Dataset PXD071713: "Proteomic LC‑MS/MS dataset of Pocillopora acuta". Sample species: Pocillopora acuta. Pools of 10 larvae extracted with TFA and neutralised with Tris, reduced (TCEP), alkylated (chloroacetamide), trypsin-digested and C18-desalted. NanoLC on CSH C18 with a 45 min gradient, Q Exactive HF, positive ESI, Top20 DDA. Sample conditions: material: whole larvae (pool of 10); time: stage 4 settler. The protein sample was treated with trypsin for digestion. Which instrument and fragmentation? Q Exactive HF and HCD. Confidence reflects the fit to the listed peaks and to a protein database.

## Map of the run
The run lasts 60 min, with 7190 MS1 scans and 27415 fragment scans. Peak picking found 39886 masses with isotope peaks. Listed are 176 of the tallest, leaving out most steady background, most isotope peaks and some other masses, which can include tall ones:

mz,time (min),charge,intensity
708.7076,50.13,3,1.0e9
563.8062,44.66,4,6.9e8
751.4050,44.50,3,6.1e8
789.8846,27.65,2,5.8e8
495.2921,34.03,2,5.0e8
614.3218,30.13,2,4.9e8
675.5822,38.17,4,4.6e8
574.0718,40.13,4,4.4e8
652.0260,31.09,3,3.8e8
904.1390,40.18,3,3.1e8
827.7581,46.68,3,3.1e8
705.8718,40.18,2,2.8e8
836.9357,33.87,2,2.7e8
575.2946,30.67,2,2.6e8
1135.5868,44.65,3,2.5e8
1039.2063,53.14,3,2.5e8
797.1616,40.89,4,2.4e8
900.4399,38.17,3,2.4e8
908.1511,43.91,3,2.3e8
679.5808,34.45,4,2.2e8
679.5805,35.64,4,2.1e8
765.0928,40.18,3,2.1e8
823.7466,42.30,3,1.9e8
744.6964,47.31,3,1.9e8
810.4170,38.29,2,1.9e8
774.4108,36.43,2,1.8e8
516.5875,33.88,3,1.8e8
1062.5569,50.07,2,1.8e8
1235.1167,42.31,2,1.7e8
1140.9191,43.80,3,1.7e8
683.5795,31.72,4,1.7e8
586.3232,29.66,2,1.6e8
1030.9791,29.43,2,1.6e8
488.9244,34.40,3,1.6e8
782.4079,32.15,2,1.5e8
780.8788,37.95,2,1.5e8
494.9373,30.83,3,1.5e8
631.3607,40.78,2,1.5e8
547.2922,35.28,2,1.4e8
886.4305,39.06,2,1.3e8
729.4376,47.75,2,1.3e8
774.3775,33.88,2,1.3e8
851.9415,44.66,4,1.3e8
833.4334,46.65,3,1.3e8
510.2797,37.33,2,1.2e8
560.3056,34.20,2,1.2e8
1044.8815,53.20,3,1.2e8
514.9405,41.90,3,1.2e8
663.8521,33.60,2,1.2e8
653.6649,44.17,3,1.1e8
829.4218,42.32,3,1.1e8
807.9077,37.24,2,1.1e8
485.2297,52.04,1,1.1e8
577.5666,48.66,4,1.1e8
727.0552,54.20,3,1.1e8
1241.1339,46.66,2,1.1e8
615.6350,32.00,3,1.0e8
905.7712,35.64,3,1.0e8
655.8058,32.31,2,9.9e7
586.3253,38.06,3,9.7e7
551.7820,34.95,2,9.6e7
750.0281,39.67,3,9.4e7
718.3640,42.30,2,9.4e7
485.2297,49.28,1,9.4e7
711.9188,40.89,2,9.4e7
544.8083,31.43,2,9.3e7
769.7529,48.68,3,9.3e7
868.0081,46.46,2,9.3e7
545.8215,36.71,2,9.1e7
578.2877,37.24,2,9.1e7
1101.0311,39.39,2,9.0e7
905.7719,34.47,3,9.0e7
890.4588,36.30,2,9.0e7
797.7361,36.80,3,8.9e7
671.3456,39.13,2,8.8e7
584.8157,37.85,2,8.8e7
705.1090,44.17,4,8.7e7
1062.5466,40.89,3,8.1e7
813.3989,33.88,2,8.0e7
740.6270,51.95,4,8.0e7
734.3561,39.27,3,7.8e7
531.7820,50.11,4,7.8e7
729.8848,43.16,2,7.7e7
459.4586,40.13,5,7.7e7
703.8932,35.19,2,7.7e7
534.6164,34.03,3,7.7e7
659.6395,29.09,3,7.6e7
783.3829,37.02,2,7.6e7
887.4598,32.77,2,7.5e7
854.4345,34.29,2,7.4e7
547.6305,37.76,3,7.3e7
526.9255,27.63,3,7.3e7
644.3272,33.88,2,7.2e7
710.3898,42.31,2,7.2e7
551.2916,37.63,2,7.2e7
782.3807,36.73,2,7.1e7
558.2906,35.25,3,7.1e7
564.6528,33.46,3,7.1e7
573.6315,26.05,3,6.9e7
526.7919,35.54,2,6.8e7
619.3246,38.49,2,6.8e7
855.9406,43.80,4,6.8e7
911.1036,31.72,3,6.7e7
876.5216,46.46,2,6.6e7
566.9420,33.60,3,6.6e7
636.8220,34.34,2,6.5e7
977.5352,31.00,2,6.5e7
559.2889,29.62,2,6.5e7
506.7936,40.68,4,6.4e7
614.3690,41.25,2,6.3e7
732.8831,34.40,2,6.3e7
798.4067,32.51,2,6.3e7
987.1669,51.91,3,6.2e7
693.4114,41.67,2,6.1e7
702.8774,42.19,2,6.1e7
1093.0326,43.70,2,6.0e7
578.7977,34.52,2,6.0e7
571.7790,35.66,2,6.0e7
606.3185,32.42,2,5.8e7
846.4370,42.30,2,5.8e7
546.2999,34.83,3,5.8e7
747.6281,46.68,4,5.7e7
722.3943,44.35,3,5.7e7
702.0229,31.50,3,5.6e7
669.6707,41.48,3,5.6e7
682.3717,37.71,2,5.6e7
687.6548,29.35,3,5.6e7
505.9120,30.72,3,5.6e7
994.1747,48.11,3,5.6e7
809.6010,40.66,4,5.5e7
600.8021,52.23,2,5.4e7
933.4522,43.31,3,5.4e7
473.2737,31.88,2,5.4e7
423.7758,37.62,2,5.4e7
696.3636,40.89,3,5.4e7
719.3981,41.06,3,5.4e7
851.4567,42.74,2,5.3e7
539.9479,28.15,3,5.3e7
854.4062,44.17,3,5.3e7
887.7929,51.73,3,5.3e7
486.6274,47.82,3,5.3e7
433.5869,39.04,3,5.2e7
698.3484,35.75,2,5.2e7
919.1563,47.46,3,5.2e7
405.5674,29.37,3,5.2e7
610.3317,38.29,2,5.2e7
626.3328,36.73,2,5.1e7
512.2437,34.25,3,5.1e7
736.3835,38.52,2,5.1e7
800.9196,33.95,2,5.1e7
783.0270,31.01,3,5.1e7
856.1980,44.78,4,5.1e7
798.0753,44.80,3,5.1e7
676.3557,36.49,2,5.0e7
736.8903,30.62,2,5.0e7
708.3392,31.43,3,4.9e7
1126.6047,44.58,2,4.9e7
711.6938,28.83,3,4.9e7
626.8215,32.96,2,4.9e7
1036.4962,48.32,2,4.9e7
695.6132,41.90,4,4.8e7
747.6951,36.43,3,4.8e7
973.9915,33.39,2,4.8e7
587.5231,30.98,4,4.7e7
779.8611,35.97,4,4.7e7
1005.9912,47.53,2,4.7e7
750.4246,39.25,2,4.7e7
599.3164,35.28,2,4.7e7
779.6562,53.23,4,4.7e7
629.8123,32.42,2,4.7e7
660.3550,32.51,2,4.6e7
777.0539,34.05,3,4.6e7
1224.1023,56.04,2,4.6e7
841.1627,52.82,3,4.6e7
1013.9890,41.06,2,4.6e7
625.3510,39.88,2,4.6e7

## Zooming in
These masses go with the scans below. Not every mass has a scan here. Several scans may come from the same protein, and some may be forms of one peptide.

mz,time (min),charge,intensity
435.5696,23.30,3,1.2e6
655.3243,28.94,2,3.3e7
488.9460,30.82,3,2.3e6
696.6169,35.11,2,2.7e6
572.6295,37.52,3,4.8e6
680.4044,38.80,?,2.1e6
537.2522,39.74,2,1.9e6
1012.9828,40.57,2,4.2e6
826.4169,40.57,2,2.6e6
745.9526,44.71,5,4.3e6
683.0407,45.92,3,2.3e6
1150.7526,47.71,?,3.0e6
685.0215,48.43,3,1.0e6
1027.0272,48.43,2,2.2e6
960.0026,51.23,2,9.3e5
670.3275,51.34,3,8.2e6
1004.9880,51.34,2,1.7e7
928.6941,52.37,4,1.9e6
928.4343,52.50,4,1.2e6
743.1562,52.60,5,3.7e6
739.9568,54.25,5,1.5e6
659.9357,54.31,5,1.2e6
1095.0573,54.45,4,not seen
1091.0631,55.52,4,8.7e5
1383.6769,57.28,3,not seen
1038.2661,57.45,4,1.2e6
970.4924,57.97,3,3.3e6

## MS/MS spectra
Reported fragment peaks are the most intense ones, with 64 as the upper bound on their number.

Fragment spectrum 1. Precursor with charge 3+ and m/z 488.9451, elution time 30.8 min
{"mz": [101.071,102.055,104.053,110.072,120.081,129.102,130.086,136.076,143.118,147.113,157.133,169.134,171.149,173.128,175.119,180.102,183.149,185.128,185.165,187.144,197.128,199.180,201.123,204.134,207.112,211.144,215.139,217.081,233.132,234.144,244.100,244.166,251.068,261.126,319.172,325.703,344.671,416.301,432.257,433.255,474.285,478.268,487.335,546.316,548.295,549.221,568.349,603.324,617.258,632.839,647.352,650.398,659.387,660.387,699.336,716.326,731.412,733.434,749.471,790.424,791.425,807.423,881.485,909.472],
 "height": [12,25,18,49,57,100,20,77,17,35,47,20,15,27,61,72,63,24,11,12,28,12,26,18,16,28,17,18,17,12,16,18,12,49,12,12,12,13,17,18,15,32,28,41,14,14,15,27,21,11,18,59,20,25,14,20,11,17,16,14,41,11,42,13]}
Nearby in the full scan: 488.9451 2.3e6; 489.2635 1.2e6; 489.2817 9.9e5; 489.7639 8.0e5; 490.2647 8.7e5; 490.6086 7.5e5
Interpreted peaks: 147.113 (y_1 +K); 204.134 (y_2 +G); 881.485 (y_9); 546.316 (y_11(2+) +PI); 261.126 (b_2 +LM(+15.99)); 129.102 (y_1-H2O); 130.086 (y_1-NH3); 197.128 (b_2-CH4SO); 233.132 (a_2); 104.053 (immonium M); 110.072 (immonium H)
Ranking:
#1 LM(+15.99)IPISGPHSVIGK (probable, 90%)

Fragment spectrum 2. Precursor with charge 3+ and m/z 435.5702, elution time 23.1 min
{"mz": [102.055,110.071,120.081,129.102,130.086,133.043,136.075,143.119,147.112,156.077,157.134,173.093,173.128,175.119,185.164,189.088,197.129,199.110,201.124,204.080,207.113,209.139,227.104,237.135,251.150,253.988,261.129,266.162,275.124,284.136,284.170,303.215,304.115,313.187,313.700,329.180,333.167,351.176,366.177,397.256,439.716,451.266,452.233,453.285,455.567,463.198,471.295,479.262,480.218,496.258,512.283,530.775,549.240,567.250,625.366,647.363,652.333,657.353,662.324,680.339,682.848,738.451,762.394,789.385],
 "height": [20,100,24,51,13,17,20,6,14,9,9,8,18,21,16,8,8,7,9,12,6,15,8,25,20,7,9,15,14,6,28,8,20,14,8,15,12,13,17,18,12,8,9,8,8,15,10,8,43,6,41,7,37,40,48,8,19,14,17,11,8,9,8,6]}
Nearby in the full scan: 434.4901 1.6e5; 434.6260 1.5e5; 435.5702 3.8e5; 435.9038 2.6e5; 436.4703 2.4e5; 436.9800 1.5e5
Interpreted peaks: 147.112 (y_1 +K); 284.170 (y_2 +H); 397.256 (y_3 +L); 512.283 (y_4 +D); 625.366 (y_5 +L); 313.187 (y_5(2+)); 738.451 (y_6 +L); 237.135 (b_2 +HV); 351.176 (b_3 +N); 480.218 (b_4 +E); 567.250 (b_5 +S); 680.339 (b_6 +L); 129.102 (y_1-H2O); 130.086 (y_1-NH3); 266.162 (y_2-H2O); 333.167 (b_3-H2O); 463.198 (b_4-NH3); 549.240 (b_5-H2O); 275.124 (b_5-H2O(2+)); 662.324 (b_6-H2O); 209.139 (a_2); 173.128 (internal SL-CO); 201.124 (internal SL); 251.150 (internal LH); 366.177 (internal DLH); 479.262 (internal LDLH); 102.055 (immonium E); 110.071 (immonium H)
Ranking:
#1 HVNESLLDLHK (confident, 99%)

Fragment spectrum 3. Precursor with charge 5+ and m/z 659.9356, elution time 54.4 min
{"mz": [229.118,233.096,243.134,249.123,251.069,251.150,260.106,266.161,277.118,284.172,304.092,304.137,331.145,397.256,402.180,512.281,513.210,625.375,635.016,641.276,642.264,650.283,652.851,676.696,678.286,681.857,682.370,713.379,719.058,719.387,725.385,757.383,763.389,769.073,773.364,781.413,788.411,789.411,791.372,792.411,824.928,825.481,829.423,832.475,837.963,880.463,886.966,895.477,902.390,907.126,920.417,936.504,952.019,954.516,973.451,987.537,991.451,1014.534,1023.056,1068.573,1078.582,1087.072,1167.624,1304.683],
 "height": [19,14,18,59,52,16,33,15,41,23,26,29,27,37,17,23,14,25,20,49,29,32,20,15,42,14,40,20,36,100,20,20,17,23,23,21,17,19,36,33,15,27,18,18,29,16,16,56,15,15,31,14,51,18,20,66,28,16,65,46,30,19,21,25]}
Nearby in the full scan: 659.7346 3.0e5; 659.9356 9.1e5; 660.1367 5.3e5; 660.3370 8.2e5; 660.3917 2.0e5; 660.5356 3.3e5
Interpreted peaks: 284.172 (y_2 +HK); 397.256 (y_3 +L); 512.281 (y_4 +D); 625.375 (y_5 +L); 825.481 (y_7 +SL); 954.516 (y_8 +E); 1068.573 (y_9 +N); 1167.624 (y_10 +V); 1304.683 (y_11 +H); 652.851 (y_11(2+)); 781.413 (y_13(2+) +EK); 837.963 (y_14(2+) +L); 895.477 (y_15(2+) +D); 952.019 (y_16(2+) +L); 635.016 (y_16(3+)); 987.537 (y_17(2+) +A); 1023.056 (y_18(2+) +A); 682.370 (y_18(3+)); 1087.072 (y_19(2+) +Q); 792.411 (y_21(3+) +AM); 277.118 (b_2 +FE); 678.286 (b_6); 791.372 (b_7 +L); 920.417 (b_8 +E); 991.451 (b_9 +A); 266.161 (y_2-H2O); 936.504 (y_8-H2O); 886.966 (y_15-NH3(2+)); 1014.534 (y_18-NH3(2+)); 1078.582 (y_19-NH3(2+)); 773.364 (b_7-H2O); 902.390 (b_8-H2O); 973.451 (b_9-H2O); 249.123 (a_2); 229.118 (internal LD); 243.134 (internal LE); 251.150 (internal LH); 260.106 (internal MQ); 331.145 (internal AMQ); 402.180 (internal WGTG)
Ranking:
#1 FEWGTGLEAMQAALDLEKHVNESLLDLHK with an M+1 precursor (confident, 98%)

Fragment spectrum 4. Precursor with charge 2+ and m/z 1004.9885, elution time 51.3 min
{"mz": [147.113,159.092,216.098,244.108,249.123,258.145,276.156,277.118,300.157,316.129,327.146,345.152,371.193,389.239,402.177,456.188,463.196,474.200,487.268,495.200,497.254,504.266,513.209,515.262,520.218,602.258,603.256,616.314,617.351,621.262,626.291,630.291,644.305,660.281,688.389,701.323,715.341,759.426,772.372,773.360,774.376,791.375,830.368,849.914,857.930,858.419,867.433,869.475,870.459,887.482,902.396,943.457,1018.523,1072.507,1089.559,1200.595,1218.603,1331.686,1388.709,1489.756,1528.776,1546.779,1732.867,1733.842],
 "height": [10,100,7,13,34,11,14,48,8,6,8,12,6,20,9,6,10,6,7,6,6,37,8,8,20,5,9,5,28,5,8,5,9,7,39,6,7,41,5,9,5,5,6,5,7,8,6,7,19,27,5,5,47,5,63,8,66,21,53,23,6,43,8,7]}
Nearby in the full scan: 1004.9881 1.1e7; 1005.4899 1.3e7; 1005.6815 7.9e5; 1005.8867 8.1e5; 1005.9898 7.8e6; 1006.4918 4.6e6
Interpreted peaks: 147.113 (y_1 +K); 276.156 (y_2 +E); 389.239 (y_3 +L); 504.266 (y_4 +D); 617.351 (y_5 +L); 688.389 (y_6 +A); 759.426 (y_7 +A); 887.482 (y_8 +Q); 1018.523 (y_9 +M); 1089.559 (y_10 +A); 1218.603 (y_11 +E); 1331.686 (y_12 +L); 1388.709 (y_13 +G); 1489.756 (y_14 +T); 1546.779 (y_15 +G); 1732.867 (y_16 +W); 277.118 (b_2 +FE); 463.196 (b_3 +W); 520.218 (b_4 +G); 621.262 (b_5 +T); 791.375 (b_7 +GL); 258.145 (y_2-H2O); 869.475 (y_8-H2O); 870.459 (y_8-NH3); 1200.595 (y_11-H2O); 1528.776 (y_15-H2O); 857.930 (y_16-H2O(2+)); 858.419 (y_16-NH3(2+)); 603.256 (b_5-H2O); 660.281 (b_6-H2O); 773.360 (b_7-H2O); 902.396 (b_8-H2O); 249.123 (a_2); 216.098 (internal GTG); 244.108 (internal WG); 300.157 (internal GLE); 316.129 (internal EW); 371.193 (internal GLEA); 402.177 (internal WGTG); 474.200 (internal EWGT); 159.092 (immonium W)
Ranking:
#1 FEWGTGLEAMQAALDLEK (confident, 99%)

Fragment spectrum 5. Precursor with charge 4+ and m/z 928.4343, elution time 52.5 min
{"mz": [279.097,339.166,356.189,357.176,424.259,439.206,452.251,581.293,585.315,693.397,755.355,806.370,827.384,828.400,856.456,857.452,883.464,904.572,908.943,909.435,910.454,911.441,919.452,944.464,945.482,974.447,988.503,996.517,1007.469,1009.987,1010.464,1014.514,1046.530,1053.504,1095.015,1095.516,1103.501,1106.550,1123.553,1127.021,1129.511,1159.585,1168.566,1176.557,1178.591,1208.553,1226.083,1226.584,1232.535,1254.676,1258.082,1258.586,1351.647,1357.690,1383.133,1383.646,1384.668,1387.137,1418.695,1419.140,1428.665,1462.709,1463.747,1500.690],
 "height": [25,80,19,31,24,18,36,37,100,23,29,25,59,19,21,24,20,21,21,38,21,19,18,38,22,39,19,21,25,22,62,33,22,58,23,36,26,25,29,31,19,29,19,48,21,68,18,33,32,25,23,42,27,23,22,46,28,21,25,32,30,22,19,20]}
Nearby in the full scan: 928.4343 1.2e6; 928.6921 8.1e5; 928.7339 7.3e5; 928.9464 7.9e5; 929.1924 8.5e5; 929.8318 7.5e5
Interpreted peaks: 585.315 (y_5); 1254.676 (y_11); 908.943 (y_15(2+)); 944.464 (y_16(2+) +A); 1009.987 (y_17(2+) +M); 1053.504 (y_18(2+) +S); 1127.021 (y_19(2+) +M(+15.99)); 1208.553 (y_20(2+) +Y); 1258.082 (y_21(2+) +V); 1383.133 (y_23(2+) +SY); 356.189 (b_3 +QIN); 1095.015 (y_19-CH4SO(2+)); 1176.557 (y_20-CH4SO(2+)); 1226.083 (y_21-CH4SO(2+)); 339.166 (b_3-NH3); 452.251 (b_4-NH3); 581.293 (b_5-NH3); 693.397 (b_6-H2O); 856.456 (b_7-H2O); 857.452 (b_7-NH3); 1014.514 (b_9-H2O); 1178.591 (b_10-NH3); 357.176 (internal NLE); 1095.516 (y_19-CH4SO(2+) isotope); 1226.584 (y_21-CH4SO(2+) isotope); 1258.586 (y_21(2+) isotope); 1383.646 (y_23(2+) isotope)
Ranking:
#1 QINLELYASYVYM(+15.99)SMAYHFDRDDVALPGFHK with an M+1 precursor (possible, 55%)
#2 Q(+0.98)INLELYASYVYM(+15.99)SMAYHFDRDDVALPGFHK (unlikely, 25%)
A deamidated peptide is hard to tell from a heavier isotope of the unmodified one.

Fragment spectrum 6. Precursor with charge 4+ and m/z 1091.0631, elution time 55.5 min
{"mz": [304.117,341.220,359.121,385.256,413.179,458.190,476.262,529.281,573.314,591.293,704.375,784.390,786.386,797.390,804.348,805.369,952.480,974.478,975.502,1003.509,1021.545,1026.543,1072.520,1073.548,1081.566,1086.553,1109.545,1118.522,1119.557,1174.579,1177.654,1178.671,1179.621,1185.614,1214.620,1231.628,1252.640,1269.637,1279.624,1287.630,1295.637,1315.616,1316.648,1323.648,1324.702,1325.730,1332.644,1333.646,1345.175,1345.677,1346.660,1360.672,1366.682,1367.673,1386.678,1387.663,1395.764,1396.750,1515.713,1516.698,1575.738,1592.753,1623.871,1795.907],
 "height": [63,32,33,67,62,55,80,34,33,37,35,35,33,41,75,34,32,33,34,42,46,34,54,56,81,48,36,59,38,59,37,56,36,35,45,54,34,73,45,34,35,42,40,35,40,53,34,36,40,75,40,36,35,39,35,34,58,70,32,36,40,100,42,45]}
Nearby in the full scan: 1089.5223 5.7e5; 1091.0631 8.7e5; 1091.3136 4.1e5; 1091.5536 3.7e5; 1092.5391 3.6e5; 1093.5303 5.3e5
Interpreted peaks: 476.262 (y_4); 591.293 (y_5 +D); 704.375 (y_6 +L); 1021.545 (y_9 +GFL); 1366.682 (y_12 +C(+57.02)AN); 1592.753 (y_14 +PE); 1174.579 (y_21(2+)); 1295.637 (y_23(2+) +EL); 1345.175 (y_24(2+) +V); 1086.553 (b_10); 1185.614 (b_11 +V); 1387.663 (b_13 +SD); 1575.738 (y_14-NH3); 341.220 (internal QLV); 458.190 (internal IDDN); 1345.677 (y_24(2+) isotope); 1367.673 (y_12 isotope)
Ranking:
#1 VKQVMDSGQLVSDALVVELIDDNLGKPEC(+57.02)ANGFLLDGFPR with an M+2 precursor (probable, 85%)

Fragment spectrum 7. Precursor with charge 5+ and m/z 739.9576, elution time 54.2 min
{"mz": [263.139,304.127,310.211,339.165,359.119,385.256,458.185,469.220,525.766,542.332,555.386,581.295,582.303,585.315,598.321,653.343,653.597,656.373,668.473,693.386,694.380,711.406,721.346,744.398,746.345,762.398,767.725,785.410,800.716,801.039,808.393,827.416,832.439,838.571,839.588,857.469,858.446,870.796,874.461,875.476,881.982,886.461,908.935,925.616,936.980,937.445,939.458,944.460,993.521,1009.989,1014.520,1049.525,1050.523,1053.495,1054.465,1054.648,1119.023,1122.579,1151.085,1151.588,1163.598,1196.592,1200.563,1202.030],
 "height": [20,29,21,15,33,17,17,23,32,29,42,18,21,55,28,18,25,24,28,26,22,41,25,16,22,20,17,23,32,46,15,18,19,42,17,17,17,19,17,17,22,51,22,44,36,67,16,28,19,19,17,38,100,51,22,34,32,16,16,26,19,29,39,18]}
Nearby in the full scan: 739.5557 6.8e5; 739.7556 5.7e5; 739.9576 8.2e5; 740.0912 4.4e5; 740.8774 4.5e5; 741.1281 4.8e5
Interpreted peaks: 585.315 (y_5); 827.416 (y_14(2+)); 908.935 (y_15(2+) +Y); 944.460 (y_16(2+) +A); 1009.989 (y_17(2+) +M); 1053.495 (y_18(2+) +S); 1119.023 (y_19(2+) +M); 746.345 (y_19(3+)); 1200.563 (y_20(2+) +Y); 800.716 (y_20(3+)); 598.321 (b_5); 711.406 (b_6 +L); 874.461 (b_7 +Y); 339.165 (b_3-NH3); 581.295 (b_5-NH3); 693.386 (b_6-H2O); 694.380 (b_6-NH3); 1014.520 (b_9-H2O); 582.303 (b_5-NH3 isotope)
Ranking:
#1 QINLELYASYVYMSMAYHFDRDDVALPGFHK with an M+2 precursor (probable, 90%)

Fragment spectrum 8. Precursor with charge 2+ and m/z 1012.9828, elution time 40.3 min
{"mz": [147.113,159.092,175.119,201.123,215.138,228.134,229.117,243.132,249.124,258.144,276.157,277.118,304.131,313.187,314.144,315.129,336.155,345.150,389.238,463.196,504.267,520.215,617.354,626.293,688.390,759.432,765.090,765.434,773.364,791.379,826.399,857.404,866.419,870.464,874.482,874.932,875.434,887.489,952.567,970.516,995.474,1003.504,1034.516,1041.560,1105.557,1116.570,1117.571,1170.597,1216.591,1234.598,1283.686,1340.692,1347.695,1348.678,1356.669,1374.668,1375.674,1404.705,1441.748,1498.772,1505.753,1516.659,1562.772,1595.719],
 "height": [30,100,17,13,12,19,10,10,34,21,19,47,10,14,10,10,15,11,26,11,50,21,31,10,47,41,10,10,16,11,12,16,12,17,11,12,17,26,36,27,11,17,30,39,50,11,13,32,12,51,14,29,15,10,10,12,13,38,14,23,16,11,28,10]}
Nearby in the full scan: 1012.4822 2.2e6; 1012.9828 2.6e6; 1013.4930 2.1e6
Relative to scan 4, the neutral mass is about 15.99 Da heavier. The peaks in common include scan 4's y_1, y_2, y_3, y_4, y_5, y_6, y_7 and y_8. Moved by the same mass: that scan's y_9 to 1034.516, y_10 to 1105.557, y_11 to 1234.598, y_12 to 1347.695, y_13 to 1404.705.
Interpreted peaks: 147.113 (y_1 +K); 276.157 (y_2 +E); 389.238 (y_3 +L); 504.267 (y_4 +D); 617.354 (y_5 +L); 688.390 (y_6 +A); 759.432 (y_7 +A); 887.489 (y_8 +Q); 1034.516 (y_9 +M(+15.99)); 1105.557 (y_10 +A); 1234.598 (y_11 +E); 1347.695 (y_12 +L); 1404.705 (y_13 +G); 1505.753 (y_14 +T); 1562.772 (y_15 +G); 874.932 (y_16(2+) +W); 277.118 (b_2 +FE); 463.196 (b_3 +W); 520.215 (b_4 +G); 791.379 (b_7 +TGL); 258.144 (y_2-H2O); 870.464 (y_8-NH3); 970.516 (y_9-CH4SO); 1041.560 (y_10-CH4SO); 1170.597 (y_11-CH4SO); 1216.591 (y_11-H2O); 1283.686 (y_12-CH4SO); 1441.748 (y_14-CH4SO); 1498.772 (y_15-CH4SO); 866.419 (y_16-NH3(2+)); 773.364 (b_7-H2O); 249.124 (a_2); 201.123 (internal LD-CO); 215.138 (internal LE-CO); 229.117 (internal LD); 243.132 (internal LE); 159.092 (immonium W); 875.434 (y_16(2+) isotope)
Ranking:
#1 FEWGTGLEAM(+15.99)QAALDLEK (confident, 99%)

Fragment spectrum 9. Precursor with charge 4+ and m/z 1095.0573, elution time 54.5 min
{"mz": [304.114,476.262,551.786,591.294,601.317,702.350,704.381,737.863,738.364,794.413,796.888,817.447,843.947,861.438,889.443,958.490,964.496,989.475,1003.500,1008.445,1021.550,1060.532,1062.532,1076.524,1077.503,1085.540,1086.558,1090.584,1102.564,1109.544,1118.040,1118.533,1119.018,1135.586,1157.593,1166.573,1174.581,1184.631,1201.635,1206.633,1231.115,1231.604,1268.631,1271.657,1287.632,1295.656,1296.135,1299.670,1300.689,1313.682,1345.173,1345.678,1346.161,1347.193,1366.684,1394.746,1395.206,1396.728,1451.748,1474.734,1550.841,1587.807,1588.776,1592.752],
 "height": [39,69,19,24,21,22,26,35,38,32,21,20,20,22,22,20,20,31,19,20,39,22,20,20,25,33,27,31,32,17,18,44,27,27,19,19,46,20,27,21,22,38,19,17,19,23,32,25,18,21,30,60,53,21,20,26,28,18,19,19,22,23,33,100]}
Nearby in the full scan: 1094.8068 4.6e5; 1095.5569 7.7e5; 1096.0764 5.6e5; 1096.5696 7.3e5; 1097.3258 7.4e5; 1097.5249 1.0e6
Interpreted peaks: 476.262 (y_4); 591.294 (y_5 +D); 704.381 (y_6 +L); 817.447 (y_7 +L); 1021.550 (y_9 +GF); 1135.586 (y_10 +N); 1206.633 (y_11 +A); 1366.684 (y_12 +C(+57.02)); 1592.752 (y_14 +PE); 796.888 (y_14(2+)); 889.443 (y_16(2+) +GK); 1060.532 (y_19(2+) +DNL); 1118.040 (y_20(2+) +D); 1174.581 (y_21(2+) +I); 1231.115 (y_22(2+) +L); 1295.656 (y_23(2+) +E); 1345.173 (y_24(2+) +V); 989.475 (b_9); 1102.564 (b_10 +L); 551.786 (b_10(2+)); 1201.635 (b_11 +V); 601.317 (b_11(2+)); 702.350 (b_13(2+) +SD); 1474.734 (b_14 +A); 737.863 (b_14(2+)); 1587.807 (b_15 +L); 794.413 (b_15(2+)); 843.947 (b_16(2+) +V); 1299.670 (b_24(2+)); 1109.544 (y_20-NH3(2+)); 1085.540 (b_10-NH3); 1271.657 (b_12-NH3); 738.364 (b_14(2+) isotope); 1118.533 (y_20(2+) isotope); 1345.678 (y_24(2+) isotope)
Ranking:
#1 VKQVM(+15.99)DSGQLVSDALVVELIDDNLGKPEC(+57.02)ANGFLLDGFPR with an M+2 precursor (likely, 70%)
#2 VKQVM(+15.99)DSGQLVSDALVVELIDDN(+0.98)LGKPEC(+57.02)ANGFLLDGFPR with an M+1 precursor (unlikely, 30%)
A deamidated peptide is hard to tell from a heavier isotope of the unmodified one.

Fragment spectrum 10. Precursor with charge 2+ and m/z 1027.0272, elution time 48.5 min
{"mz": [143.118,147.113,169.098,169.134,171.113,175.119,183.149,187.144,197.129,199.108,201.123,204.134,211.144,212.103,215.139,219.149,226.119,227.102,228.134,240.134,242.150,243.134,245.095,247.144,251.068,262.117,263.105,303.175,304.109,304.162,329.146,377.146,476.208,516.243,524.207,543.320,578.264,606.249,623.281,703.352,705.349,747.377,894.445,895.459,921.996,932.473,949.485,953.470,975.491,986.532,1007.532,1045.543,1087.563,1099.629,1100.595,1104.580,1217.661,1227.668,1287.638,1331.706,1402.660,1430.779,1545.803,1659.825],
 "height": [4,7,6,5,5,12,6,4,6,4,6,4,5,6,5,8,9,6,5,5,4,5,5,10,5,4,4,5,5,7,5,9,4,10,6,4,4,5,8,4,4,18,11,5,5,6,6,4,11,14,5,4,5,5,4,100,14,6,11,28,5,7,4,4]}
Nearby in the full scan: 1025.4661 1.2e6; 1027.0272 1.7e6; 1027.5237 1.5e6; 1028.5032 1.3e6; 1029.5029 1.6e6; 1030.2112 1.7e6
Interpreted peaks: 175.119 (y_1 +R); 303.175 (y_3 +AG); 747.377 (y_8); 894.445 (y_9 +F); 1007.532 (y_10 +L); 1104.580 (y_11 +P); 1217.661 (y_12 +L); 1331.706 (y_13 +N); 1430.779 (y_14 +V); 1545.803 (y_15 +D); 1659.825 (y_16 +N); 247.144 (b_2 +VF); 623.281 (b_5 +FND); 949.485 (b_8 +VNL); 1087.563 (y_11-NH3); 895.459 (y_17-NH3(2+)); 606.249 (b_5-NH3); 219.149 (a_2); 143.118 (internal VA-CO); 171.113 (internal VA); 183.149 (internal LP-CO); 211.144 (internal LP); 228.134 (internal NL); 262.117 (internal FN); 329.146 (internal NDV); 377.146 (internal FND)
Ranking:
#1 VFFNDVNLPLFGSNSVAGR (confident, 99%)

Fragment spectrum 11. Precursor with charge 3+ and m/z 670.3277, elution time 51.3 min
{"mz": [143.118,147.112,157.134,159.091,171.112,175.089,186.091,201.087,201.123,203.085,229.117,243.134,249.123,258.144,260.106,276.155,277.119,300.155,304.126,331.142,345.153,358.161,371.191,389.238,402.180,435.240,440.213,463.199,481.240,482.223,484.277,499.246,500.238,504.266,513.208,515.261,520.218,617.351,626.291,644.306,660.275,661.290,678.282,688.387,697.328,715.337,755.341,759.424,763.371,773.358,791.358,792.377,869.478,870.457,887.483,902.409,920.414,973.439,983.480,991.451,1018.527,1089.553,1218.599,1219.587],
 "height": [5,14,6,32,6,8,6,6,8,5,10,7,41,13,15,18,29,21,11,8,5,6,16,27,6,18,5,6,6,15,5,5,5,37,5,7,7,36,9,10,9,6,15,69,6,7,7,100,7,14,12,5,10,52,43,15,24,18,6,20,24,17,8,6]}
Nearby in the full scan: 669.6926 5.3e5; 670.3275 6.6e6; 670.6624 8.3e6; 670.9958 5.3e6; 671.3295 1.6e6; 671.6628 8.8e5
The same neutral mass as scan 4, at another charge and at about the same time. Shared peaks include that scan's y_4, y_5, y_6, y_7, y_8, y_9, y_10 and y_11.
Interpreted peaks: 147.112 (y_1 +K); 276.155 (y_2 +E); 389.238 (y_3 +L); 504.266 (y_4 +D); 617.351 (y_5 +L); 688.387 (y_6 +A); 759.424 (y_7 +A); 887.483 (y_8 +Q); 1018.527 (y_9 +M); 1089.553 (y_10 +A); 1218.599 (y_11 +E); 277.119 (b_2 +FE); 463.199 (b_3 +W); 520.218 (b_4 +G); 678.282 (b_6 +TG); 920.414 (b_8 +LE); 991.451 (b_9 +A); 258.144 (y_2-H2O); 869.478 (y_8-H2O); 870.457 (y_8-NH3); 435.240 (y_8-H2O(2+)); 660.275 (b_6-H2O); 773.358 (b_7-H2O); 902.409 (b_8-H2O); 973.439 (b_9-H2O); 249.123 (a_2); 143.118 (internal GL-CO); 171.112 (internal GL); 175.089 (internal AM-CO); 201.087 (internal EA); 201.123 (internal LD-CO); 203.085 (internal AM); 229.117 (internal LD); 243.134 (internal LE); 260.106 (internal MQ); 300.155 (internal GLE); 331.142 (internal AMQ); 345.153 (internal WGT); 358.161 (internal DLE); 371.191 (internal GLEA); 402.180 (internal WGTG); 159.091 (immonium W)
Ranking:
#1 FEWGTGLEAMQAALDLEK (confident, 99%)

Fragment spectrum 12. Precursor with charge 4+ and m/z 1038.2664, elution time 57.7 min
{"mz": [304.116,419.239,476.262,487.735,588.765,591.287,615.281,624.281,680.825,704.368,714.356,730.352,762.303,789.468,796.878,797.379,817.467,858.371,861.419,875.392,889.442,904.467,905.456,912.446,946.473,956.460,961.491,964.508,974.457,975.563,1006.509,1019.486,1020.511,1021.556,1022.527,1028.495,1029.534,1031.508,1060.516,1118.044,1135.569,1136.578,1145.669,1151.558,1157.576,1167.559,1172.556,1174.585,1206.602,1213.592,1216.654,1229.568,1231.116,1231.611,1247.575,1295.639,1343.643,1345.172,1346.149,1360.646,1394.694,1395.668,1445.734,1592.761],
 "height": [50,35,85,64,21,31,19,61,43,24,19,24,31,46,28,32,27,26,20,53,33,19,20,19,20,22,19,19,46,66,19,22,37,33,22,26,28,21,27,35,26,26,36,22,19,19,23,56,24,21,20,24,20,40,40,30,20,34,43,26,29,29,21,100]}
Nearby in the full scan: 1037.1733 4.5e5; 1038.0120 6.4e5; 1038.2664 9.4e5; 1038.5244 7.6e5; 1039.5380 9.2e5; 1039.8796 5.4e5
Interpreted peaks: 419.239 (y_3 +FPR); 476.262 (y_4 +G); 591.287 (y_5 +D); 704.368 (y_6 +L); 817.467 (y_7 +L); 964.508 (y_8 +F); 1021.556 (y_9 +G); 1135.569 (y_10 +N); 1592.761 (y_14); 796.878 (y_14(2+)); 889.442 (y_16(2+) +GK); 1060.516 (y_19(2+) +DNL); 1118.044 (y_20(2+) +D); 1174.585 (y_21(2+) +I); 1231.116 (y_22(2+) +L); 1295.639 (y_23(2+) +E); 1345.172 (y_24(2+) +V); 1394.694 (y_25(2+) +V); 762.303 (b_7); 875.392 (b_8 +L); 974.457 (b_9 +V); 1247.575 (b_12 +SDA); 1360.646 (b_13 +L); 858.371 (b_8-NH3); 956.460 (b_9-H2O); 1229.568 (b_12-H2O); 946.473 (a_9); 797.379 (y_14(2+) isotope); 1136.578 (y_10 isotope); 1231.611 (y_22(2+) isotope)
Ranking:
#1 QVM(+15.99)DSGQLVSDALVVELIDDNLGKPEC(+57.02)ANGFLLDGFPR with an M+2 precursor (confident, 99%)

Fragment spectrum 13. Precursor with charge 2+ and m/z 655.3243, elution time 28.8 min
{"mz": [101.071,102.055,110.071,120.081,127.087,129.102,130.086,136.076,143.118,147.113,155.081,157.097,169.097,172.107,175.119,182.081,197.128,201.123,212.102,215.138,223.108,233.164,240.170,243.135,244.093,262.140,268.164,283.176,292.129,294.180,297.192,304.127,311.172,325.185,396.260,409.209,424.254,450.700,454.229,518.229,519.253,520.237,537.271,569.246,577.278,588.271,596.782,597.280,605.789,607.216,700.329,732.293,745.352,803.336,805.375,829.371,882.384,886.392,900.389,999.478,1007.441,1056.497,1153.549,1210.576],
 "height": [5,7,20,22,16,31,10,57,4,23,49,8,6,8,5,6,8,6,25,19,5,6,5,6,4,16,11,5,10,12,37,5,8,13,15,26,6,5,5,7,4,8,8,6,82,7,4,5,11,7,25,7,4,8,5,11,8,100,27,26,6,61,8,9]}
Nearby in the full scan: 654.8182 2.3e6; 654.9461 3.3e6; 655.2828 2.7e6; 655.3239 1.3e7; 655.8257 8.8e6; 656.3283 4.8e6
Interpreted peaks: 147.113 (y_1 +K); 262.140 (y_2 +D); 409.209 (y_3 +F); 537.271 (y_4 +Q); 700.329 (y_5 +Y); 829.371 (y_6 +E); 886.392 (y_7 +G); 999.478 (y_8 +L); 1056.497 (y_9 +G); 1153.549 (y_10 +P); 577.278 (y_10(2+)); 1210.576 (y_11 +G); 605.789 (y_11(2+)); 157.097 (b_2 +VG); 311.172 (b_4 +PG); 424.254 (b_5 +L); 130.086 (y_1-NH3); 519.253 (y_4-H2O); 520.237 (y_4-NH3); 596.782 (y_11-H2O(2+)); 597.280 (y_11-NH3(2+)); 129.102 (a_2); 283.176 (a_4); 396.260 (a_5); 127.087 (internal GP-CO); 155.081 (internal GP); 212.102 (internal GPG); 268.164 (internal PGL); 292.129 (internal YQ); 325.185 (internal GPGL); 454.229 (internal PGLGE); 101.071 (immonium Q); 102.055 (immonium E); 120.081 (immonium F); 136.076 (immonium Y)
Ranking:
#1 VGPGLGEYQFDK (confident, 99%)

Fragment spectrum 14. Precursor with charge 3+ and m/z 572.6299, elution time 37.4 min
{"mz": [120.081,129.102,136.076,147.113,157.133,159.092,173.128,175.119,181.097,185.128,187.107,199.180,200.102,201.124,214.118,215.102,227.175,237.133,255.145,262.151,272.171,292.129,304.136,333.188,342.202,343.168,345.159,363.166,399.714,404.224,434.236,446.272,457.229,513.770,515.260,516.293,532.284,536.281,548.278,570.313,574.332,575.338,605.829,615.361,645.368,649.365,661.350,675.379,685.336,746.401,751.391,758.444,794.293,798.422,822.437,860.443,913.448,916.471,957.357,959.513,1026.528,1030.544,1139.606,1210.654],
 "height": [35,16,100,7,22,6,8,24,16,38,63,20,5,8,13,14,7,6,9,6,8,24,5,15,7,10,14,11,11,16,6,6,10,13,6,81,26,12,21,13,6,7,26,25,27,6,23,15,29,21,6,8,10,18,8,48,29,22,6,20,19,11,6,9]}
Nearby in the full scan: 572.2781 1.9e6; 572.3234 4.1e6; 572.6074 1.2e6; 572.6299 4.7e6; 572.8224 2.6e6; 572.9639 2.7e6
Interpreted peaks: 175.119 (y_1 +R); 262.151 (y_2 +S); 333.188 (y_3 +A); 434.236 (y_4 +T); 548.278 (y_5 +N); 685.336 (y_6 +H); 798.422 (y_7 +L); 399.714 (y_7(2+)); 913.448 (y_8 +D); 457.229 (y_8(2+)); 1026.528 (y_9 +L); 513.770 (y_9(2+)); 1139.606 (y_10 +L); 570.313 (y_10(2+)); 1210.654 (y_11 +A); 605.829 (y_11(2+)); 751.391 (y_13(2+) +YQ); 215.102 (b_2 +DV); 661.350 (y_12-NH3(2+)); 187.107 (a_2); 157.133 (internal AL-CO); 185.128 (internal AL); 199.180 (internal LL-CO); 200.102 (internal QA); 227.175 (internal LL); 292.129 (internal YQ); 342.202 (internal LLD); 363.166 (internal YQA); 136.076 (immonium Y)
Ranking:
#1 DVYQALLDLHNTASR (confident, 99%)

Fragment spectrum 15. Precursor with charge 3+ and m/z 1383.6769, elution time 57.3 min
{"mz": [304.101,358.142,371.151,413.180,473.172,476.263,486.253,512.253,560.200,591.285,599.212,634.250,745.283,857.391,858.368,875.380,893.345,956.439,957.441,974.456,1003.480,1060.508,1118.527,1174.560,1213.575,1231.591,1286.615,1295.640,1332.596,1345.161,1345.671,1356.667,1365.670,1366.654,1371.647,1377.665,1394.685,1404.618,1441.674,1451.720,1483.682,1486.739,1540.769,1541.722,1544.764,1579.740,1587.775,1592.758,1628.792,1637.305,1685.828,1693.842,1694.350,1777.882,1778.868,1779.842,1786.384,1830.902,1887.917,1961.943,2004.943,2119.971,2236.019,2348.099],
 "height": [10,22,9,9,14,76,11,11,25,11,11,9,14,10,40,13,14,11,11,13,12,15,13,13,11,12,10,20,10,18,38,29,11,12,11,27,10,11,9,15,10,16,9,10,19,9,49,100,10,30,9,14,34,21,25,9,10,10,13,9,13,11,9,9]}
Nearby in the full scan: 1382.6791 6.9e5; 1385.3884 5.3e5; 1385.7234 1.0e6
Interpreted peaks: 476.263 (y_4); 591.285 (y_5 +D); 1366.654 (y_12); 1592.758 (y_14 +PE); 1777.882 (y_16 +GK); 2004.943 (y_18 +NL); 2119.971 (y_19 +D); 1060.508 (y_19(2+)); 2348.099 (y_21 +ID); 1174.560 (y_21(2+)); 1295.640 (y_23(2+) +EL); 1345.161 (y_24(2+) +V); 1394.685 (y_25(2+) +V); 1486.739 (y_27(2+) +AL); 1587.775 (y_29(2+) +SD); 1637.305 (y_30(2+) +V); 1693.842 (y_31(2+) +L); 1786.384 (y_33(2+) +GQ); 634.250 (b_6); 875.380 (b_8 +QL); 974.456 (b_9 +V); 1286.615 (y_23-H2O(2+)); 1628.792 (y_30-NH3(2+)); 358.142 (b_3-NH3); 473.172 (b_4-NH3); 560.200 (b_5-NH3); 745.283 (b_7-NH3); 857.391 (b_8-H2O); 858.368 (b_8-NH3); 956.439 (b_9-H2O); 957.441 (b_9-NH3); 1441.674 (b_14-H2O); 1540.769 (b_15-H2O); 1541.722 (b_15-NH3); 1377.665 (prec-NH3(3+)); 1345.671 (y_24(2+) isotope); 1694.350 (y_31(2+) isotope)
Ranking:
#1 QVM(+15.99)DSGQLVSDALVVELIDDNLGKPEC(+57.02)ANGFLLDGFPR with an M+1 precursor (probable, 90%)

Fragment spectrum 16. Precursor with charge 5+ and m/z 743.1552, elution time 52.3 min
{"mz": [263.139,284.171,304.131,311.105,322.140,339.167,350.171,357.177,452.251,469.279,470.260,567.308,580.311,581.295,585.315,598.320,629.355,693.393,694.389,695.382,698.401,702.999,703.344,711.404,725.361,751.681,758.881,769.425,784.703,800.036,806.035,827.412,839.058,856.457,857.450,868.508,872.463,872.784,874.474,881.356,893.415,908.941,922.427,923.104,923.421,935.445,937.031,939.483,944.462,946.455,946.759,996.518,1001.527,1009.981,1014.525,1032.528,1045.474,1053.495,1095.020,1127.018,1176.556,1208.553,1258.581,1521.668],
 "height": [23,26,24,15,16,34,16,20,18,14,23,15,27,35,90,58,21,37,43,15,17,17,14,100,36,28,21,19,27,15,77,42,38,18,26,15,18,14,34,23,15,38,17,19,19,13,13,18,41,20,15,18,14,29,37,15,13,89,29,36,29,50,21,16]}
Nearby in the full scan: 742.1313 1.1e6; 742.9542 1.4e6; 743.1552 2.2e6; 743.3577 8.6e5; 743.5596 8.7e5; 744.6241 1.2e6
Interpreted peaks: 284.171 (y_2 +HK); 585.315 (y_5 +PGF); 698.401 (y_6 +L); 868.508 (y_8 +VA); 758.881 (y_13(2+)); 827.412 (y_14(2+) +H); 908.941 (y_15(2+) +Y); 944.462 (y_16(2+) +A); 1009.981 (y_17(2+) +M); 1053.495 (y_18(2+) +S); 1127.018 (y_19(2+) +M(+15.99)); 751.681 (y_19(3+)); 1208.553 (y_20(2+) +Y); 806.035 (y_20(3+)); 839.058 (y_21(3+) +V); 893.415 (y_22(3+) +Y); 922.427 (y_23(3+) +S); 469.279 (b_4); 598.320 (b_5 +E); 711.404 (b_6 +L); 874.474 (b_7 +Y); 1032.528 (b_9 +AS); 935.445 (y_16-H2O(2+)); 1095.020 (y_19-CH4SO(2+)); 1176.556 (y_20-CH4SO(2+)); 339.167 (b_3-NH3); 452.251 (b_4-NH3); 580.311 (b_5-H2O); 581.295 (b_5-NH3); 693.393 (b_6-H2O); 856.457 (b_7-H2O); 857.450 (b_7-NH3); 1014.525 (b_9-H2O); 263.139 (internal YV); 304.131 (internal YAS-H2O); 311.105 (internal YM(+15.99)); 322.140 (internal YAS); 350.171 (internal SYV); 357.177 (internal NLE); 470.260 (internal INLE)
Ranking:
#1 QINLELYASYVYM(+15.99)SMAYHFDRDDVALPGFHK with an M+2 precursor (confident, 98%)

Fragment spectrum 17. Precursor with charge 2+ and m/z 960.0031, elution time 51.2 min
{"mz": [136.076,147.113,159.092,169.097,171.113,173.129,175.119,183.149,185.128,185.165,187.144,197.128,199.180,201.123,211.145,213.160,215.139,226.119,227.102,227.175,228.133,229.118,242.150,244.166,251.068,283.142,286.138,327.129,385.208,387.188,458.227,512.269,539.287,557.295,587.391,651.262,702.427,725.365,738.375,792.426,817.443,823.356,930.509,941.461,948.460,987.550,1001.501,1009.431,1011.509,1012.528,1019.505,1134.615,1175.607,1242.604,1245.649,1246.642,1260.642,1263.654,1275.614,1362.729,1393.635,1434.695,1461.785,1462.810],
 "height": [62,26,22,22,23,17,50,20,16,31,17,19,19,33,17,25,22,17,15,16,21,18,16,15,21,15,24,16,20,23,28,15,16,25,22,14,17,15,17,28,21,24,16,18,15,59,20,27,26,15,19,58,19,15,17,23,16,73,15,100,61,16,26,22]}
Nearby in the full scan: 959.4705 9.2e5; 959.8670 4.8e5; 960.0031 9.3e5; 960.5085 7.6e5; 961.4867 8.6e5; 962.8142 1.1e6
Interpreted peaks: 175.119 (y_1 +R); 587.391 (y_5); 817.443 (y_7 +DD); 987.550 (y_9 +GI); 1134.615 (y_10 +F); 1263.654 (y_11 +E); 1362.729 (y_12 +V); 1461.785 (y_13 +V); 387.188 (b_4); 458.227 (b_5 +A); 557.295 (b_6 +V); 1245.649 (y_11-H2O); 1246.642 (y_11-NH3); 539.287 (b_6-H2O); 244.166 (a_3); 286.138 (internal GLD); 385.208 (internal DAVV)
Ranking:
#1 TGLDAVVEFGIDDSLLVR (probable, 90%)

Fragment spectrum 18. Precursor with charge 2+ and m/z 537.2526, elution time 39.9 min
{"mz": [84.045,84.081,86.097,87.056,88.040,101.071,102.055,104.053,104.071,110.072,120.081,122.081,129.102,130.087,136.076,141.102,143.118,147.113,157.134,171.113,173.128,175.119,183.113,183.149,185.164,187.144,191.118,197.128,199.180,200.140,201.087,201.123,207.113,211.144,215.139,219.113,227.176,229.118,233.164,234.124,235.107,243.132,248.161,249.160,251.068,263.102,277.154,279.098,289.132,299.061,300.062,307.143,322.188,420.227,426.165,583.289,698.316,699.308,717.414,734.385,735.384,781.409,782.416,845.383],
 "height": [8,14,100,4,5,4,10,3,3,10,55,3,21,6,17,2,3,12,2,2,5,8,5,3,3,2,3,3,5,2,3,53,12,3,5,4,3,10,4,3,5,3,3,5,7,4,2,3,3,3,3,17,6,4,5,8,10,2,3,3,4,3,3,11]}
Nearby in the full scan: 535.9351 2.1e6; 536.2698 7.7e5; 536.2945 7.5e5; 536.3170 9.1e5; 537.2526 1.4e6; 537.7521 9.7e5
Interpreted peaks: 147.113 (y_1 +K); 307.143 (y_2 +C(+57.02)); 420.227 (y_3 +L); 583.289 (y_4 +Y); 698.316 (y_5 +D); 845.383 (y_6 +F); 229.118 (b_2 +DL); 129.102 (y_1-H2O); 130.087 (y_1-NH3); 289.132 (y_2-H2O); 88.040 (a_1); 201.123 (a_2); 235.107 (internal FD-CO); 249.160 (internal YL-CO); 263.102 (internal FD); 277.154 (internal YL); 279.098 (internal DY); 426.165 (internal FDY); 84.081 (immonium K-NH3); 86.097 (immonium L/I); 120.081 (immonium F); 136.076 (immonium Y)
Ranking:
#1 DLFDYLC(+57.02)K (confident, 99%)

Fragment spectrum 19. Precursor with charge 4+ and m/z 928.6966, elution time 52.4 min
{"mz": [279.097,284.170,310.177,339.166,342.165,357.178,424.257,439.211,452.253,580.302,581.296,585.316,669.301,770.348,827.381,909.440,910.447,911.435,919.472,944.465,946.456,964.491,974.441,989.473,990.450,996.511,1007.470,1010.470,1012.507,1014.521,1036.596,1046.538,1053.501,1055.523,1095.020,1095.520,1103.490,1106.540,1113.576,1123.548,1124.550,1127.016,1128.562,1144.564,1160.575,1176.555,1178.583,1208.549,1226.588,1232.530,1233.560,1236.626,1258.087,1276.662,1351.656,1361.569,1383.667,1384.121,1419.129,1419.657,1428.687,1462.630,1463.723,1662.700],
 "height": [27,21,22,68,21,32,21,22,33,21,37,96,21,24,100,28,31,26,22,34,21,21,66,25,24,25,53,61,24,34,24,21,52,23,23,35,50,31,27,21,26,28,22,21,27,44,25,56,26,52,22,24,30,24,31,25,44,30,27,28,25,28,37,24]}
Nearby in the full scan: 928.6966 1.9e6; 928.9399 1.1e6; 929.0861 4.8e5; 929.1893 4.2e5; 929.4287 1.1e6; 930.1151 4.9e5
Interpreted peaks: 284.170 (y_2 +HK); 585.316 (y_5 +PGF); 944.465 (y_16(2+)); 1053.501 (y_18(2+) +SM); 1127.016 (y_19(2+) +M(+15.99)); 1208.549 (y_20(2+) +Y); 1258.087 (y_21(2+) +V); 1095.020 (y_19-CH4SO(2+)); 1176.555 (y_20-CH4SO(2+)); 339.166 (b_3-NH3); 452.253 (b_4-NH3); 581.296 (b_5-NH3); 1014.521 (b_9-H2O); 1178.583 (b_10-NH3); 1276.662 (b_11-H2O); 357.178 (internal NLE); 439.211 (internal PGFH); 1095.520 (y_19-CH4SO(2+) isotope)
Ranking:
#1 QINLELYASYVYM(+15.99)SMAYHFDRDDVALPGFHK with an M+2 precursor (possible, 55%)

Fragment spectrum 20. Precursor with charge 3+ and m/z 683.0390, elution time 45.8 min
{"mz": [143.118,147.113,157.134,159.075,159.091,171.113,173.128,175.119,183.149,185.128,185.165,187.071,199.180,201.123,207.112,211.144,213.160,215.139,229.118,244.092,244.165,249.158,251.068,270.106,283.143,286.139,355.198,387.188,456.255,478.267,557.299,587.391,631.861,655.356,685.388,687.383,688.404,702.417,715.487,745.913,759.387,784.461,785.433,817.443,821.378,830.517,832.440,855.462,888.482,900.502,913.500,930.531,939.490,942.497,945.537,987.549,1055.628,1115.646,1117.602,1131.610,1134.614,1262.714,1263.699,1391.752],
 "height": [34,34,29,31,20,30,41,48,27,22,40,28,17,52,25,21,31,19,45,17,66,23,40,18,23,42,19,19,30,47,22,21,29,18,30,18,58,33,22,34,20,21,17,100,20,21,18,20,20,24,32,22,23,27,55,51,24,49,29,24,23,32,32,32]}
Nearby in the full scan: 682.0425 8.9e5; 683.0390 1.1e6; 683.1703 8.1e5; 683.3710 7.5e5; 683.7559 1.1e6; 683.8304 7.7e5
Compared with scan 17, the neutral mass is about 128.10 Da heavier. The peaks in common include that scan's y_1, y_5, y_7, y_9 and y_10. Moved by the same mass: that scan's b_6 to 685.388 (b_7 here).
Interpreted peaks: 175.119 (y_1 +R); 587.391 (y_5); 702.417 (y_6 +D); 817.443 (y_7 +D); 930.531 (y_8 +I); 987.549 (y_9 +G); 1134.614 (y_10 +F); 685.388 (b_7); 784.461 (b_8 +V); 913.500 (b_9 +E); 1117.602 (b_11 +FG); 286.139 (internal GLD); 387.188 (internal TGLD)
Ranking:
#1 KTGLDAVVEFGIDDSLLVR (confident, 99%)

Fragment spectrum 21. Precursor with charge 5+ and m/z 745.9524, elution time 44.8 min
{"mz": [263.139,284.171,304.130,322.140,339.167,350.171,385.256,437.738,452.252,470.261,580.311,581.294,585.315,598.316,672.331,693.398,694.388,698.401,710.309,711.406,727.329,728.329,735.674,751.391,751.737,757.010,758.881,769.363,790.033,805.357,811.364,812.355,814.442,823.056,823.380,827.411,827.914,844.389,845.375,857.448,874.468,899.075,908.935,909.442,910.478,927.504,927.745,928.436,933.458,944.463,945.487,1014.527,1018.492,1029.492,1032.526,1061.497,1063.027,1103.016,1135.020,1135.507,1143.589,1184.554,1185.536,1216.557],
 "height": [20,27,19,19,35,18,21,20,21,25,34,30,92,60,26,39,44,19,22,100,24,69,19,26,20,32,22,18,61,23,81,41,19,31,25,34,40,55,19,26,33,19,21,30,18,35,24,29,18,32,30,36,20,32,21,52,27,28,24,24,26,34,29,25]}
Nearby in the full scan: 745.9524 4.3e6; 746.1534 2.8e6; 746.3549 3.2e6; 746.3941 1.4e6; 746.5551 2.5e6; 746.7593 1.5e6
Interpreted peaks: 284.171 (y_2 +HK); 585.315 (y_5 +PGF); 698.401 (y_6 +L); 758.881 (y_13(2+)); 827.411 (y_14(2+) +H); 908.935 (y_15(2+) +Y); 944.463 (y_16(2+) +A); 1061.497 (y_18(2+) +SM(+15.99)); 1135.020 (y_19(2+) +M(+15.99)); 757.010 (y_19(3+)); 1216.557 (y_20(2+) +Y); 811.364 (y_20(3+)); 844.389 (y_21(3+) +V); 927.745 (y_23(3+) +SY); 598.316 (b_5); 711.406 (b_6 +L); 874.468 (b_7 +Y); 945.487 (b_8 +A); 1032.526 (b_9 +S); 1029.492 (y_18-CH4SO(2+)); 1103.016 (y_19-CH4SO(2+)); 339.167 (b_3-NH3); 452.252 (b_4-NH3); 580.311 (b_5-H2O); 581.294 (b_5-NH3); 693.398 (b_6-H2O); 694.388 (b_6-NH3); 857.448 (b_7-NH3); 927.504 (b_8-H2O); 1014.527 (b_9-H2O); 263.139 (internal YV); 304.130 (internal YAS-H2O); 322.140 (internal YAS); 350.171 (internal SYV); 470.261 (internal INLE); 827.914 (y_14(2+) isotope); 909.442 (y_15(2+) isotope)
Ranking:
#1 QINLELYASYVYM(+15.99)SM(+15.99)AYHFDRDDVALPGFHK (confident, 99%)

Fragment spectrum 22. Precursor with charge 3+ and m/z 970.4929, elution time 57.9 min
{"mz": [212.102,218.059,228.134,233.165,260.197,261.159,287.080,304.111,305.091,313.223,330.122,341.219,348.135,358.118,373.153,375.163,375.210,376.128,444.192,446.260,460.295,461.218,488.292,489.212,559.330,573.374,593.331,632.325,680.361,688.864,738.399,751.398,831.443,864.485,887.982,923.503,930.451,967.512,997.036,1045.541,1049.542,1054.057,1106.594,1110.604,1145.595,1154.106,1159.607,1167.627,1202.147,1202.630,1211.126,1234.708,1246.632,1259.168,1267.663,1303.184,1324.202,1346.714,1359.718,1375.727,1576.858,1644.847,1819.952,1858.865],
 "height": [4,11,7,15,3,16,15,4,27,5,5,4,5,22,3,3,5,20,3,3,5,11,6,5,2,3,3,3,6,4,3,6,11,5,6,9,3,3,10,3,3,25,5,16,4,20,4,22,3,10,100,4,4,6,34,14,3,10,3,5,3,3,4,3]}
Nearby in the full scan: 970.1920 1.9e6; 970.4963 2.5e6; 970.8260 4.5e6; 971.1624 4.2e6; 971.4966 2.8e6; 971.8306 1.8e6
Interpreted peaks: 559.330 (y_4); 632.325 (y_11(2+)); 688.864 (y_12(2+) +L); 738.399 (y_13(2+) +V); 831.443 (y_14(2+) +W); 887.982 (y_15(2+) +I); 923.503 (y_16(2+) +A); 997.036 (y_17(2+) +F); 1054.057 (y_18(2+) +N); 1110.604 (y_19(2+) +L); 1167.627 (y_20(2+) +N); 1211.126 (y_21(2+) +S); 1303.184 (y_23(2+) +AI); 1346.714 (y_24(2+) +S); 218.059 (b_2 +C(+57.02)G); 305.091 (b_3 +S); 376.128 (b_4 +A); 489.212 (b_5 +I); 680.361 (y_12-NH3(2+)); 1644.847 (y_14-NH3); 1045.541 (y_18-NH3(2+)); 1202.630 (y_21-NH3(2+)); 1259.168 (y_22-NH3(2+)); 287.080 (b_3-H2O); 358.118 (b_4-H2O); 348.135 (a_4); 461.218 (a_5); 228.134 (internal NL)
Ranking:
#1 C(+57.02)GSAISNLNFAIWVLGNFGTVEEVRR (likely, 75%)

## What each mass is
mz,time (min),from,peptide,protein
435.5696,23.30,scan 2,HVNESLLDLHK,Ferritin (A0AAU9XFS4)
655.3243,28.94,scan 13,VGPGLGEYQFDK,Ferritin (A0AAU9XFS4)
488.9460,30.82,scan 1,LM(+15.99)IPISGPHSVIGK,Superoxide dismutase copper/zinc binding domain-containing protein (A0AAU9WR07)
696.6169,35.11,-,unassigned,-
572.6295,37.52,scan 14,DVYQALLDLHNTASR,Ferritin (A0AAU9XFS4)
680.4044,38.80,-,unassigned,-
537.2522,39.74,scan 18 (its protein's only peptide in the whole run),DLFDYLC(+57.02)K,DUF3456 domain-containing protein (A0A3M6TN10) (rests on one peptide)
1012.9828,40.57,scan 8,FEWGTGLEAM(+15.99)QAALDLEK,Ferritin (A0AAU9XFS4)
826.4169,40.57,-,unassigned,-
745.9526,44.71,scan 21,QINLELYASYVYM(+15.99)SM(+15.99)AYHFDRDDVALPGFHK,Ferritin (A0AAU9XFS4)
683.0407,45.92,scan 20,KTGLDAVVEFGIDDSLLVR,Adenylate kinase (A0A3M6TCQ4)
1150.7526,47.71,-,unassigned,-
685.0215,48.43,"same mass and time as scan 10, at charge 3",VFFNDVNLPLFGSNSVAGR,Superoxide dismutase copper/zinc binding domain-containing protein (A0AAU9WR07)
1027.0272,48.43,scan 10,VFFNDVNLPLFGSNSVAGR,Superoxide dismutase copper/zinc binding domain-containing protein (A0AAU9WR07)
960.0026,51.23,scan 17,TGLDAVVEFGIDDSLLVR,Adenylate kinase (A0A3M6TCQ4)
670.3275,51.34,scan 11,FEWGTGLEAMQAALDLEK,Ferritin (A0AAU9XFS4)
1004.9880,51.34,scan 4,FEWGTGLEAMQAALDLEK,Ferritin (A0AAU9XFS4)
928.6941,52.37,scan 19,QINLELYASYVYM(+15.99)SMAYHFDRDDVALPGFHK with an M+2 precursor (uncertain),"Ferritin (A0AAU9XFS4), if the peptide is right"
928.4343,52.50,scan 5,QINLELYASYVYM(+15.99)SMAYHFDRDDVALPGFHK with an M+1 precursor (uncertain),"Ferritin (A0AAU9XFS4), if the peptide is right"
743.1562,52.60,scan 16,QINLELYASYVYM(+15.99)SMAYHFDRDDVALPGFHK with an M+2 precursor,Ferritin (A0AAU9XFS4)
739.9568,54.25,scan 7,QINLELYASYVYMSMAYHFDRDDVALPGFHK with an M+2 precursor,Ferritin (A0AAU9XFS4)
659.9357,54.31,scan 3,FEWGTGLEAMQAALDLEKHVNESLLDLHK with an M+1 precursor,Ferritin (A0AAU9XFS4)
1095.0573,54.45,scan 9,VKQVM(+15.99)DSGQLVSDALVVELIDDNLGKPEC(+57.02)ANGFLLDGFPR with an M+2 precursor (uncertain),Adenylate kinase (A0A3M6TCQ4)
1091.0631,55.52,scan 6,VKQVMDSGQLVSDALVVELIDDNLGKPEC(+57.02)ANGFLLDGFPR with an M+2 precursor,Adenylate kinase (A0A3M6TCQ4)
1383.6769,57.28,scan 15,QVM(+15.99)DSGQLVSDALVVELIDDNLGKPEC(+57.02)ANGFLLDGFPR with an M+1 precursor,Adenylate kinase (A0A3M6TCQ4)
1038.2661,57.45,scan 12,QVM(+15.99)DSGQLVSDALVVELIDDNLGKPEC(+57.02)ANGFLLDGFPR with an M+2 precursor,Adenylate kinase (A0A3M6TCQ4)
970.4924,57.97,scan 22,C(+57.02)GSAISNLNFAIWVLGNFGTVEEVRR (uncertain),-

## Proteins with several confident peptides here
- Scans 1 and 10: 2 peptides of Superoxide dismutase copper/zinc binding domain-containing protein (PMEA_00009724, A0AAU9WR07, Pocillopora meandrina). These scans cover residues 144-157 and 620-638 of its 721 residues.
- Scans 2, 3, 4, 7, 8, 11, 13, 14, 16 and 21: 6 peptides of Ferritin (PMEA_00022885, A0AAU9XFS4, Pocillopora meandrina). These scans cover residues 160-174, 237-267, 305-333 and 447-458 of its 465 residues. Scans 5 and 19 may belong here too.
- Scans 6, 9, 12, 15, 17 and 20: 4 peptides of Adenylate kinase (pdam_00022864, A0A3M6TCQ4, Pocillopora damicornis). These scans cover residues 88-127 and 143-161 of its 262 residues.